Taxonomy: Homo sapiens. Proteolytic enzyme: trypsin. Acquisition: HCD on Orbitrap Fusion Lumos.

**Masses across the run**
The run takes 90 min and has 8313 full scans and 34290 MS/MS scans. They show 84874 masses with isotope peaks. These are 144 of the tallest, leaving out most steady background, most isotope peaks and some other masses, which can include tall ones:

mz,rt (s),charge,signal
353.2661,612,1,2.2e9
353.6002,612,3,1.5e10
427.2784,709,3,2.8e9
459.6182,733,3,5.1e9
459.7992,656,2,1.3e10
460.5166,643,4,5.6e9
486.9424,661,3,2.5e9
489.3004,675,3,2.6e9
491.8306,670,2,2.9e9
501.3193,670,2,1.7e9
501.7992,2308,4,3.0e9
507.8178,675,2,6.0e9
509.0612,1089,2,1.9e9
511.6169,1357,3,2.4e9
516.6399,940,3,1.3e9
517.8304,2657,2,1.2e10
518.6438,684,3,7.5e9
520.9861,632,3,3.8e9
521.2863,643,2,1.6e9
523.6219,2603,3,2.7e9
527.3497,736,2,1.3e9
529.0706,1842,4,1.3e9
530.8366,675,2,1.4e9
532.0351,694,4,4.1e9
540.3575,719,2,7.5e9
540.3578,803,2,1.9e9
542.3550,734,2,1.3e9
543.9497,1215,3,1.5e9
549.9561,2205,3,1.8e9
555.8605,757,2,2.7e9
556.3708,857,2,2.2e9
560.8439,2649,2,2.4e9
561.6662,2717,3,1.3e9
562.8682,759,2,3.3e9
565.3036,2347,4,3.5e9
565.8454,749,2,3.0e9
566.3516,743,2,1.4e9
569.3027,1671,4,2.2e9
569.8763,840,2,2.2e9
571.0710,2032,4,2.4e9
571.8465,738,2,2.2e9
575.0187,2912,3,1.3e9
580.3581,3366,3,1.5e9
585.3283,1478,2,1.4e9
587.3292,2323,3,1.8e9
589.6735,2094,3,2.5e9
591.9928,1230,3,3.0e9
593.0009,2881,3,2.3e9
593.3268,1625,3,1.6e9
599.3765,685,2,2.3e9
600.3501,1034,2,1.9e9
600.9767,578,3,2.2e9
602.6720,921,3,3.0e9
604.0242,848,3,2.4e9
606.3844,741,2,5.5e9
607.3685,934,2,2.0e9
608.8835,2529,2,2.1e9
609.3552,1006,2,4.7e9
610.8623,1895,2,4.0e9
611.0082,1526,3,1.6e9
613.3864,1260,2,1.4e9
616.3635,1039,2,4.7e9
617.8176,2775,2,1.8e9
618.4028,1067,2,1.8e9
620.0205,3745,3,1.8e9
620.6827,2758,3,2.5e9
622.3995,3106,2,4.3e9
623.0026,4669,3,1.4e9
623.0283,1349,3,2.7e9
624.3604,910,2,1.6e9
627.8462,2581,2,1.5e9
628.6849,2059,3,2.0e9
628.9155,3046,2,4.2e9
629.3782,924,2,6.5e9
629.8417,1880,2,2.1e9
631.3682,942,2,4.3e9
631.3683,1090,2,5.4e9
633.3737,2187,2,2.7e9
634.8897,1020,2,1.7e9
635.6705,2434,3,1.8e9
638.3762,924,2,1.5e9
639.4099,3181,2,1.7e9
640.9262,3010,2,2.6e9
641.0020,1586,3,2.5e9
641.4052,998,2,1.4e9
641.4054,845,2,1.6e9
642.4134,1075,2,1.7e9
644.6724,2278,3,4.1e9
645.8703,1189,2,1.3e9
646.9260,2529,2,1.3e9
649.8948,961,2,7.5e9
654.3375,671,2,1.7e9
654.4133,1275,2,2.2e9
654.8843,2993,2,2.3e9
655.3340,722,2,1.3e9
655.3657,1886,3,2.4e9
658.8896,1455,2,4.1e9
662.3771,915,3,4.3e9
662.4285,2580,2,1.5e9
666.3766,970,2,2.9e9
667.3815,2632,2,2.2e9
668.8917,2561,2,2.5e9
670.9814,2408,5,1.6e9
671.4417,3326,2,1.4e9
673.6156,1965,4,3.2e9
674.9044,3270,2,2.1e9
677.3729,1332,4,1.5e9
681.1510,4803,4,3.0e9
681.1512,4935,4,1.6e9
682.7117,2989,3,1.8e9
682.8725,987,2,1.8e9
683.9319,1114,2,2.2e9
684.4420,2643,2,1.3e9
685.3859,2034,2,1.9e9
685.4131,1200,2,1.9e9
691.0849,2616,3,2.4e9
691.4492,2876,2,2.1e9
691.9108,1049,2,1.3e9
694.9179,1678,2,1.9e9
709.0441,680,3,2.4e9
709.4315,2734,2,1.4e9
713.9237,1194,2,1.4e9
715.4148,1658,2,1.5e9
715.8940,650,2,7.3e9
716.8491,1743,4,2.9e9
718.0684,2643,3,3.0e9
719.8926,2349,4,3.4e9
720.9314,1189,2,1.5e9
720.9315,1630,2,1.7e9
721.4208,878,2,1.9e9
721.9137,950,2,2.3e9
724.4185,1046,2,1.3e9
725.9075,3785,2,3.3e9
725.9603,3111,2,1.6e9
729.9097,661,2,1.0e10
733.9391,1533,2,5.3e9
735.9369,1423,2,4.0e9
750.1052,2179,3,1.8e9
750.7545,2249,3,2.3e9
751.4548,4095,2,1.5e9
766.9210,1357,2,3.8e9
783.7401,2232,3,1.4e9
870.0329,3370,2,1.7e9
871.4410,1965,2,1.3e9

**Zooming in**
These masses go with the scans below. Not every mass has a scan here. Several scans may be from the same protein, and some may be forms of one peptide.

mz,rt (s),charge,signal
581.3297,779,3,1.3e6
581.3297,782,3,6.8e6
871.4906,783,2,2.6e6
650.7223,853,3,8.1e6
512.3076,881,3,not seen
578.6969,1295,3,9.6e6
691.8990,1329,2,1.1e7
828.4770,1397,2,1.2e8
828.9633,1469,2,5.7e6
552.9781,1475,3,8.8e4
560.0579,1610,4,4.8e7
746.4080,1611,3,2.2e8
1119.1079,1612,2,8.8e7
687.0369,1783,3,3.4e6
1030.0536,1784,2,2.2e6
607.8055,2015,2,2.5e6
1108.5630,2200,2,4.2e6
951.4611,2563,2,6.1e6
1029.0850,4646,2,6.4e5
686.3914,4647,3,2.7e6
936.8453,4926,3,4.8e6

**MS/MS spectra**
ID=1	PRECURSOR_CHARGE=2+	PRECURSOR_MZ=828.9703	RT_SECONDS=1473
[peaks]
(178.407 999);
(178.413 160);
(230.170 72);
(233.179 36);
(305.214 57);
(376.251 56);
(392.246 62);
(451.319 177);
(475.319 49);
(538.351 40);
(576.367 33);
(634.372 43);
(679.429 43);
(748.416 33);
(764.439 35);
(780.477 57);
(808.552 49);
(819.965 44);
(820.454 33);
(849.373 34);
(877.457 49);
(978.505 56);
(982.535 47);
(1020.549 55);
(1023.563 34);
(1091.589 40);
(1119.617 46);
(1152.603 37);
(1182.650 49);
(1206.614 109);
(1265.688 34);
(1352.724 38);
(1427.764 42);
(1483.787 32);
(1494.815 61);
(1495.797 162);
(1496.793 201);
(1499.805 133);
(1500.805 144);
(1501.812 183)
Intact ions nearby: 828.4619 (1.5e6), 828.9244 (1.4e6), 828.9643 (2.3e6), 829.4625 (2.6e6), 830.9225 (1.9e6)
Likeliest peptide: [TMTpro]-SLENETLN[Deamidated]K[TMTpro]
Confidence: 0.99
Alternative assignments: none found
Protein: Eukaryotic translation initiation factor 4B (EIF4B, P23588)
Peaks accounted for:
  305.214 intact tag
  392.246 b(1)
  451.319 y(1)
  634.372 b(3)
  679.429 y(3)
  748.416 b(4)
  780.477 y(4)
  819.965 parent-H2O^2
  820.454 parent-NH3^2
  877.457 b(5)
  978.505 b(6)
  1023.563 y(6)
  1091.589 b(7)
  1152.603 y(7)
  1206.614 b(8)
  1265.688 y(8)

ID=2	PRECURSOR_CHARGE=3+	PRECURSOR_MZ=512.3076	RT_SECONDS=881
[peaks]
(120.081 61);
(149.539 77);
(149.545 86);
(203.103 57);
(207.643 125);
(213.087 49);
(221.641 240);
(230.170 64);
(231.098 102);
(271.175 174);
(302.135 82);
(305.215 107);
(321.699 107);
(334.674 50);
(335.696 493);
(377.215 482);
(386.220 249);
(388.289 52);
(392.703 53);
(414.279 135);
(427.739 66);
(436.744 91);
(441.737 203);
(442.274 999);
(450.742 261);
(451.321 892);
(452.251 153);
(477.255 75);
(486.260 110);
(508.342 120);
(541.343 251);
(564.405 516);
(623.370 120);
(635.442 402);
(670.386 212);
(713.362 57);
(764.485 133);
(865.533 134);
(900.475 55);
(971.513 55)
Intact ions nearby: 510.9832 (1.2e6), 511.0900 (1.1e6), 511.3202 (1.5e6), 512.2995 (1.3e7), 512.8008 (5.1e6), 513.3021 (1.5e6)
Likeliest peptide: [TMTpro]-HVETEALK[TMTpro]
Confidence: 0.99
Alternative assignments: none found
Protein: Espin (ESPN, B1AK53)
Peaks accounted for:
  203.103 internal ET-CO
  213.087 internal ET-H2O
  221.641 b(1)^2
  231.098 internal ET
  271.175 b(2)^2
  302.135 internal TEA
  305.215 intact tag
  335.696 b(3)^2
  377.215 b(4)-H2O^2
  386.220 b(4)^2
  414.279 a(1)
  441.737 b(5)-H2O^2
  442.274 b(1)
  450.742 b(5)^2
  451.321 y(1)
  477.255 b(6)-H2O^2
  486.260 b(6)^2
  541.343 b(2)
  564.405 y(2)
  635.442 y(3)
  670.386 b(3)
  764.485 y(4)
  865.533 y(5)
  900.475 b(5)
  971.513 b(6)

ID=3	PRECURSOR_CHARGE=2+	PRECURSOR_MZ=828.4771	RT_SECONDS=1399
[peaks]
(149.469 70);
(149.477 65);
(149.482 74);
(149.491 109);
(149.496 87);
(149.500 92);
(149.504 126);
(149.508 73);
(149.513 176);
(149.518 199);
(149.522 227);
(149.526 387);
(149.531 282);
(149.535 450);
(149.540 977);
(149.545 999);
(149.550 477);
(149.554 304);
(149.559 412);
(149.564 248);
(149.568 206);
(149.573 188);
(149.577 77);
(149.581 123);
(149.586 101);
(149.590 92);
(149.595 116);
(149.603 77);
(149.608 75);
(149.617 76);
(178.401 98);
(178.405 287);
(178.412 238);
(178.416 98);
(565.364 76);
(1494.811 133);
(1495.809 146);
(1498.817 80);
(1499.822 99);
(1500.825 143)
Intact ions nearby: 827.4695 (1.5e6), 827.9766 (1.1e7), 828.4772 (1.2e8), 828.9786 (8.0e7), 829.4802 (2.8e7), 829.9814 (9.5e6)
Likeliest peptide: [TMTpro]-SLENETLNK[TMTpro]
Confidence: 0.60
Alternative assignments: none found
Protein: Eukaryotic translation initiation factor 4B (EIF4B, P23588), if the peptide is right
Peaks accounted for:
  565.364 y(2)

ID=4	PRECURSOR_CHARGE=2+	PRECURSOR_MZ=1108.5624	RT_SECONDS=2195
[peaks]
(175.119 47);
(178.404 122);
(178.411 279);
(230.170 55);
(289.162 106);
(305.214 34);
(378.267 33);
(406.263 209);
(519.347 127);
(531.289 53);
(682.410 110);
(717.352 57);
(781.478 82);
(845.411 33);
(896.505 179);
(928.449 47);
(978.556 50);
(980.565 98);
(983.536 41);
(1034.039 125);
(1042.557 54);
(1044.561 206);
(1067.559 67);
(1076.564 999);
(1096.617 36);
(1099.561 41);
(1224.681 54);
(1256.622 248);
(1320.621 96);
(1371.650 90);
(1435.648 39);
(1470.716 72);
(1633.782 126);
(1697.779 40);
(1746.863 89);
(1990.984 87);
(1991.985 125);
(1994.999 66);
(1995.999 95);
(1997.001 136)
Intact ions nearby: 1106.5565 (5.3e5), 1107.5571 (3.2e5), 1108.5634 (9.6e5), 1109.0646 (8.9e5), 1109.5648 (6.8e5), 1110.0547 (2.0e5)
Likeliest peptide: [TMTpro]-TIYVDSLQM[Oxidation]QGEIENR
Confidence: 0.99
Alternative assignments: none found
Protein: Tyrosine-protein kinase transmembrane receptor ROR2 (ROR2, Q01974)
Peaks accounted for:
  175.119 y(1)
  289.162 y(2)
  305.214 intact tag
  378.267 a(1)
  406.263 b(1)
  519.347 b(2)
  531.289 y(4)
  682.410 b(3)
  717.352 y(6)
  781.478 b(4)
  845.411 y(7)
  896.505 b(5)
  928.449 y(8)-CH4SO
  983.536 b(6)
  1076.564 parent-CH4SO^2
  1096.617 b(7)
  1099.561 parent-H2O^2
  1224.681 b(8)
  1256.622 y(11)-CH4SO
  1320.621 y(11)
  1371.650 y(12)-CH4SO
  1435.648 y(12)
  1470.716 y(13)-CH4SO
  1633.782 y(14)-CH4SO
  1697.779 y(14)
  1746.863 y(15)-CH4SO

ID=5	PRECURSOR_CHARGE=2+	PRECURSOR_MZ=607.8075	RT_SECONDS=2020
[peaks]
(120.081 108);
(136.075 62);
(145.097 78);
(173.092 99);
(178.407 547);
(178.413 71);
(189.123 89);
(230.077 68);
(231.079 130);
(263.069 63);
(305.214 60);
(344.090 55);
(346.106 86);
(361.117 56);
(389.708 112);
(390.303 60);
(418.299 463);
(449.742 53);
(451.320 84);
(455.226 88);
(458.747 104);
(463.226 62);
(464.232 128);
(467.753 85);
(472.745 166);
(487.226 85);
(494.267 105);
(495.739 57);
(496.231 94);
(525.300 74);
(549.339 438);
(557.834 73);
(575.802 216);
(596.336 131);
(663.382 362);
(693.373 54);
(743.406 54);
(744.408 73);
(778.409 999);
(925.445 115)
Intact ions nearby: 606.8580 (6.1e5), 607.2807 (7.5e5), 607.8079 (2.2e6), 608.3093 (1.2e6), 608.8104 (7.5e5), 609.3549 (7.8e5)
Likeliest peptide: [TMTpro]-LMNDM[Oxidation]TAV
Confidence: 0.99
Alternative assignments: none found
Protein: Heat shock protein 105 kDa (HSPH1, Q92598)
Peaks accounted for:
  145.097 internal TA-CO
  173.092 internal TA
  189.123 y(2)
  230.077 internal ND
  263.069 internal DM[Oxidation]
  305.214 intact tag
  361.117 internal MND
  390.303 a(1)
  418.299 b(1)
  549.339 b(2)
  663.382 b(3)
  778.409 b(4)
  925.445 b(5)

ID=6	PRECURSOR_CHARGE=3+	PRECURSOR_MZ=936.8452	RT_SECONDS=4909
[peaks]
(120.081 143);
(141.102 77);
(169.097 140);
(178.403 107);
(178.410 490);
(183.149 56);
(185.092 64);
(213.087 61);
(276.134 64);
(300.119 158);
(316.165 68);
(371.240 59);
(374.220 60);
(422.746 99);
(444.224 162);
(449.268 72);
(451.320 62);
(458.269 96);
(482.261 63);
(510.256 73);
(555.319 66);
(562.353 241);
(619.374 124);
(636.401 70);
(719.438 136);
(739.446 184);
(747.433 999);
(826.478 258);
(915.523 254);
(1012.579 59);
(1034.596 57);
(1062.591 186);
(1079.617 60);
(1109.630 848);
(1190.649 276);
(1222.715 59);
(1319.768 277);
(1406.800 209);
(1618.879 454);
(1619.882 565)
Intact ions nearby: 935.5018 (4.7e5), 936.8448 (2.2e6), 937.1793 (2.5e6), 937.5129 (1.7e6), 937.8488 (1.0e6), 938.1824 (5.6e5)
Likeliest peptide: [TMTpro]-SGIGQPAFQPDSPLPSVSPALSPVR
Confidence: 0.99
Alternative assignments: none found
Protein: Espin (ESPN, B1AK53)
Peaks accounted for:
  120.081 F immonium
  141.102 internal PA-CO
  169.097 internal PA
  185.092 internal SP
  213.087 internal PD
  276.134 internal FQ
  300.119 internal PDS
  316.165 internal PAF
  371.240 y(3)
  444.224 internal QPAF
  449.268 b(2)
  458.269 y(4)
  510.256 internal PDSPL
  555.319 y(11)^2
  562.353 b(3)
  619.374 b(4)
  719.438 a(5)
  739.446 y(7)
  747.433 b(5)
  826.478 y(8)
  915.523 b(7)
  1012.579 y(10)
  1034.596 a(8)
  1062.591 b(8)
  1109.630 y(11)
  1190.649 b(9)
  1222.715 y(12)
  1319.768 y(13)
  1406.800 y(14)
  1618.879 y(16)
  1619.882 y(16) M+1

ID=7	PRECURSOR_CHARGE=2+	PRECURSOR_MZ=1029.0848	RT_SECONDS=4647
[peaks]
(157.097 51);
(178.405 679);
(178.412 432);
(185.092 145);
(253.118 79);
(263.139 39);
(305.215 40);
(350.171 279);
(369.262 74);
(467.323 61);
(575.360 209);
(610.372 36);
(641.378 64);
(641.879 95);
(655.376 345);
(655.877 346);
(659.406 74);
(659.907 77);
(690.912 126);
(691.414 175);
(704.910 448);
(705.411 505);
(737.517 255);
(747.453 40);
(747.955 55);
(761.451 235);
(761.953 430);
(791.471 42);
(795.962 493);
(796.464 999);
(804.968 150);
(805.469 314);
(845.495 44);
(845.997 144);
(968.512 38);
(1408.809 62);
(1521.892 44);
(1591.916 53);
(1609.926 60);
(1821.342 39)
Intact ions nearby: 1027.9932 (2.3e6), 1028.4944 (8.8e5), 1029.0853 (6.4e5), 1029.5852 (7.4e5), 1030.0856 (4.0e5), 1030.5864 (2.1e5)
Likeliest peptide: [TMTpro]-K[TMTpro]PVTDC[Carbamidomethyl]VISVPSF
Confidence: 0.99
Alternative assignments: none found
Protein: Heat shock protein 105 kDa (HSPH1, Q92598)
Peaks accounted for:
  157.097 internal PS-CO
  185.092 internal PS
  253.118 y(2)
  305.215 intact tag
  350.171 y(3)
  655.376 b(6)^2
  655.877 b(6)^2 M+1
  704.910 b(7)^2
  705.411 b(7)^2 M+1
  737.517 b(1)
  761.451 b(8)^2
  761.953 b(8)^2 M+1
  795.962 b(9)-H2O^2
  804.968 b(9)^2
  845.495 b(10)-H2O^2
  845.997 b(10)-NH3^2
  1408.809 b(7)
  1521.892 b(8)
  1591.916 b(9)-NH3

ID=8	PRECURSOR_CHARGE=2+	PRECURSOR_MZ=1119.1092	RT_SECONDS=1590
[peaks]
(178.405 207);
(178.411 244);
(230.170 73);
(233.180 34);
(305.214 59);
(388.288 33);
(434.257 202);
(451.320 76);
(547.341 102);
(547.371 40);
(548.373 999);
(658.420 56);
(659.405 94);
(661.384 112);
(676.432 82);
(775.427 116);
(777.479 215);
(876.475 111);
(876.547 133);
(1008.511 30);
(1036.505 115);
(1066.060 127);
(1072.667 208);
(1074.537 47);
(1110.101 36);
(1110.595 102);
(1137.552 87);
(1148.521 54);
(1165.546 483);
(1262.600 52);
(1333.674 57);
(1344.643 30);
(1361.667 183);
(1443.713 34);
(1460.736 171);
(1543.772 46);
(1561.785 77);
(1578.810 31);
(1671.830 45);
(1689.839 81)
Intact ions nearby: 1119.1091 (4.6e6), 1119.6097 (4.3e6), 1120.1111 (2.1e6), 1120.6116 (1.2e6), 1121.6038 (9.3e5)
Likeliest peptide: [TMTpro]-ELNNTC[Carbamidomethyl]EPVVTQPK[TMTpro]
Confidence: 0.99
Alternative assignments: none found
Protein: Heat shock protein 105 kDa (HSPH1, Q92598)
Peaks accounted for:
  305.214 intact tag
  434.257 b(1)
  451.320 y(1)
  547.341 b(2)
  548.373 y(2)
  658.420 y(3)-H2O
  659.405 y(3)-NH3
  661.384 b(3)
  676.432 y(3)
  775.427 b(4)
  777.479 y(4)
  876.475 b(5)
  876.547 y(5)
  1008.511 a(6)
  1036.505 b(6)
  1072.667 y(7)
  1110.101 parent-H2O^2
  1110.595 parent-NH3^2
  1137.552 a(7)
  1148.521 b(7)-NH3
  1165.546 b(7)
  1262.600 b(8)
  1333.674 a(9)
  1344.643 b(9)-NH3
  1361.667 b(9)
  1443.713 b(10)-NH3
  1460.736 b(10)
  1543.772 b(11)-H2O
  1561.785 b(11)
  1671.830 b(12)-H2O
  1689.839 b(12)

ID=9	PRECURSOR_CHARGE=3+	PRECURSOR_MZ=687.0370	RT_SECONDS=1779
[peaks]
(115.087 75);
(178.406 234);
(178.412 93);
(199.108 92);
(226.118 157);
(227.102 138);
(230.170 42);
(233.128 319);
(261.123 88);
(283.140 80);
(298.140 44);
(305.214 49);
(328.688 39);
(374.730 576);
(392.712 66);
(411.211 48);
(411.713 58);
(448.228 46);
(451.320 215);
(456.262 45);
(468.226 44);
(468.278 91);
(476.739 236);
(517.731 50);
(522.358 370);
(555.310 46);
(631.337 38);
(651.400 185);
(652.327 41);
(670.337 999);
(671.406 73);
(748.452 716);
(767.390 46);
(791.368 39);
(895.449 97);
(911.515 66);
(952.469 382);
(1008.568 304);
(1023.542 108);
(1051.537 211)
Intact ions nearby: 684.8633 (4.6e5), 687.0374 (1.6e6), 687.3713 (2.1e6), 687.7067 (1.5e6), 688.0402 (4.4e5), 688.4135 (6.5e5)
Likeliest peptide: [TMTpro]-YSDPQGVPYPEAK[TMTpro]
Confidence: 0.99
Alternative assignments: none found
Protein: Heat shock protein 105 kDa (HSPH1, Q92598)
Peaks accounted for:
  199.108 internal PE-CO
  226.118 internal PQ
  227.102 internal PE
  233.128 internal PY-CO
  261.123 internal PY
  283.140 internal PQG
  298.140 internal PEA
  305.214 intact tag
  374.730 y(4)^2
  451.320 y(1)
  456.262 y(5)^2
  468.278 b(1)
  522.358 y(2)
  555.310 b(2)
  651.400 y(3)
  652.327 b(3)-H2O
  670.337 b(3)
  748.452 y(4)
  767.390 b(4)
  895.449 b(5)
  911.515 y(5)
  952.469 b(6)
  1008.568 y(6)
  1023.542 a(7)
  1051.537 b(7)

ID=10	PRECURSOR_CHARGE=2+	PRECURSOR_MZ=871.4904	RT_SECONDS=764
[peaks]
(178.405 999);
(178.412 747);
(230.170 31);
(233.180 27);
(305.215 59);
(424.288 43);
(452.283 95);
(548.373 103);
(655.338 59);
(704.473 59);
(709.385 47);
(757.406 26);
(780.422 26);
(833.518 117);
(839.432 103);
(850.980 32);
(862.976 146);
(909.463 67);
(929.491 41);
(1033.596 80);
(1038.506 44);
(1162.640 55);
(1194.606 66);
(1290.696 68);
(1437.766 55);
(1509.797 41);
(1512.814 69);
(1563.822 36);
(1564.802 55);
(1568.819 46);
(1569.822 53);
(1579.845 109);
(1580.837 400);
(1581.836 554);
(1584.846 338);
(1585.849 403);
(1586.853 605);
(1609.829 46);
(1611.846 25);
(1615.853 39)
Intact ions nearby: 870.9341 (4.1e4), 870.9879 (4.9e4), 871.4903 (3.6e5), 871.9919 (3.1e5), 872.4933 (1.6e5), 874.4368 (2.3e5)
Likeliest peptide: [TMTpro]-FQEAEERPK[TMTpro]
Confidence: 0.99
Alternative assignments: none found
Protein: Heat shock protein 105 kDa (HSPH1, Q92598)
Peaks accounted for:
  305.215 intact tag
  424.288 a(1)
  452.283 b(1)
  548.373 y(2)
  704.473 y(3)
  709.385 b(3)
  780.422 b(4)
  833.518 y(4)
  862.976 parent-NH3^2
  909.463 b(5)
  1033.596 y(6)
  1038.506 b(6)
  1162.640 y(7)
  1194.606 b(7)
  1290.696 y(8)

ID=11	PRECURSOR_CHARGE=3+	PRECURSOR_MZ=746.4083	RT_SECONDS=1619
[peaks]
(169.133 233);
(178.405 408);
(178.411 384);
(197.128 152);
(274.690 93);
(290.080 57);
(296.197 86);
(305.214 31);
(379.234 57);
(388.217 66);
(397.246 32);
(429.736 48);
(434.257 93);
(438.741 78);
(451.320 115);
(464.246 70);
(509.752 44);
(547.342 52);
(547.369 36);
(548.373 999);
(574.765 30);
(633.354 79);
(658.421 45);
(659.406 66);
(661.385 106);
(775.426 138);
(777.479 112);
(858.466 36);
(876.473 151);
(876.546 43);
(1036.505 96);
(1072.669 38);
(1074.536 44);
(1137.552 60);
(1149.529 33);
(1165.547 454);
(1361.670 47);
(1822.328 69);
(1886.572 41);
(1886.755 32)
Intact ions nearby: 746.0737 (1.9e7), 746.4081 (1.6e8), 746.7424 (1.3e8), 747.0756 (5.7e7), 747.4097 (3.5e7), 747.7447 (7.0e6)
The same neutral mass as scan 8, in a different charge state and at about the same time. Recurring here: scan 8's b(6), b(7), b(9), y(1), y(2), y(4), y(5) and y(7).
Likeliest peptide: [TMTpro]-ELNNTC[Carbamidomethyl]EPVVTQPK[TMTpro]
Confidence: 0.99
Alternative assignments: none found
Protein: Heat shock protein 105 kDa (HSPH1, Q92598)
Peaks accounted for:
  169.133 internal PV-CO
  197.128 internal PV
  274.690 y(2)^2
  290.080 internal C[Carbamidomethyl]E
  296.197 internal PVV
  305.214 intact tag
  397.246 internal PVVT
  434.257 b(1)
  451.320 y(1)
  547.342 b(2)
  548.373 y(2)
  658.421 y(3)-H2O
  659.406 y(3)-NH3
  661.385 b(3)
  775.426 b(4)
  777.479 y(4)
  858.466 b(5)-H2O
  876.473 b(5)
  876.546 y(5)
  1036.505 b(6)
  1072.669 y(7)
  1137.552 a(7)
  1165.547 b(7)
  1361.670 b(9)

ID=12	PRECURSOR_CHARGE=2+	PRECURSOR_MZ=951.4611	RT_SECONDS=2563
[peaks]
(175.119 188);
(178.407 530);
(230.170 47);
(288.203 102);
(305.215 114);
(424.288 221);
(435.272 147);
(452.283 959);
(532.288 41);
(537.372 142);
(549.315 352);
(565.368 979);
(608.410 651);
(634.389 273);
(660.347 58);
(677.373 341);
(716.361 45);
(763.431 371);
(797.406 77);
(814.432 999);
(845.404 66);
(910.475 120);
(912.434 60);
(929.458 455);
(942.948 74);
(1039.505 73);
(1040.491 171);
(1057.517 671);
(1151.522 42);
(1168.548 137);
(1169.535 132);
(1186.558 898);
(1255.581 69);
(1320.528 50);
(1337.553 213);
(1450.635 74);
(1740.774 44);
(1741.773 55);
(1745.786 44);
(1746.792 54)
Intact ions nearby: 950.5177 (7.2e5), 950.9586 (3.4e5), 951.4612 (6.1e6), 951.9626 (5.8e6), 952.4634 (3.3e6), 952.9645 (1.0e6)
Likeliest peptide: [TMTpro]-FIC[Trioxidation]EQDHQNFLR
Confidence: 0.90
Alternative assignments: none found
Protein: Heat shock protein 105 kDa (HSPH1, Q92598)
Peaks accounted for:
  175.119 y(1)
  288.203 y(2)
  305.215 intact tag
  424.288 a(1)
  435.272 y(3)
  452.283 b(1)
  532.288 y(4)-NH3
  537.372 a(2)
  549.315 y(4)
  565.368 b(2)
  660.347 y(5)-NH3
  677.373 y(5)
  716.361 b(3)
  797.406 y(6)-NH3
  814.432 y(6)
  845.404 b(4)
  912.434 y(7)-NH3
  929.458 y(7)
  942.948 parent-NH3^2
  1039.505 y(8)-H2O
  1040.491 y(8)-NH3
  1057.517 y(8)
  1168.548 y(9)-H2O
  1169.535 y(9)-NH3
  1186.558 y(9)
  1320.528 y(10)-NH3
  1337.553 y(10)
  1450.635 y(11)

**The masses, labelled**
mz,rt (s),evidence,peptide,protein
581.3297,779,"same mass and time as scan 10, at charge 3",[TMTpro]-FQEAEERPK[TMTpro],HSPH1
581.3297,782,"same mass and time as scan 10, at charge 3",[TMTpro]-FQEAEERPK[TMTpro],HSPH1
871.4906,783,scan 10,[TMTpro]-FQEAEERPK[TMTpro],HSPH1
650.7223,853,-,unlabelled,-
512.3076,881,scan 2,[TMTpro]-HVETEALK[TMTpro],ESPN
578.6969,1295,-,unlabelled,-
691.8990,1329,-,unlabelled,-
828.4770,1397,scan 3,[TMTpro]-SLENETLNK[TMTpro] (uncertain),"EIF4B, if the peptide is right"
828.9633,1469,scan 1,[TMTpro]-SLENETLN[Deamidated]K[TMTpro],EIF4B
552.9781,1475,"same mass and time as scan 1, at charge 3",[TMTpro]-SLENETLN[Deamidated]K[TMTpro],EIF4B
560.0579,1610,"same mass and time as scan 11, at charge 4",[TMTpro]-ELNNTC[Carbamidomethyl]EPVVTQPK[TMTpro],HSPH1
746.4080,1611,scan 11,[TMTpro]-ELNNTC[Carbamidomethyl]EPVVTQPK[TMTpro],HSPH1
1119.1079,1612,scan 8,[TMTpro]-ELNNTC[Carbamidomethyl]EPVVTQPK[TMTpro],HSPH1
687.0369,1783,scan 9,[TMTpro]-YSDPQGVPYPEAK[TMTpro],HSPH1
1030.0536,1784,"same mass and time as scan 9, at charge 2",[TMTpro]-YSDPQGVPYPEAK[TMTpro],HSPH1
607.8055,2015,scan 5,[TMTpro]-LMNDM[Oxidation]TAV,HSPH1
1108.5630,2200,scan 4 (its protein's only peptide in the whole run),[TMTpro]-TIYVDSLQM[Oxidation]QGEIENR,ROR2 (rests on one peptide)
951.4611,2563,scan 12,[TMTpro]-FIC[Trioxidation]EQDHQNFLR,HSPH1
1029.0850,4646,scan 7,[TMTpro]-K[TMTpro]PVTDC[Carbamidomethyl]VISVPSF,HSPH1
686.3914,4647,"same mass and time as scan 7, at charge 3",[TMTpro]-K[TMTpro]PVTDC[Carbamidomethyl]VISVPSF,HSPH1
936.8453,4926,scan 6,[TMTpro]-SGIGQPAFQPDSPLPSVSPALSPVR,ESPN

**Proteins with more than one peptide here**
- Scans 2 and 6: 2 peptides of Espin (ESPN, B1AK53). These scans cover residues 479-486 and 679-703 of its 854 residues.
- Scans 5, 7, 8, 9, 10, 11 and 12: 6 peptides of Heat shock protein 105 kDa (HSPH1, Q92598). These scans cover residues 135-147, 170-177, 446-458, 656-667, 706-714 and 791-804 of its 858 residues.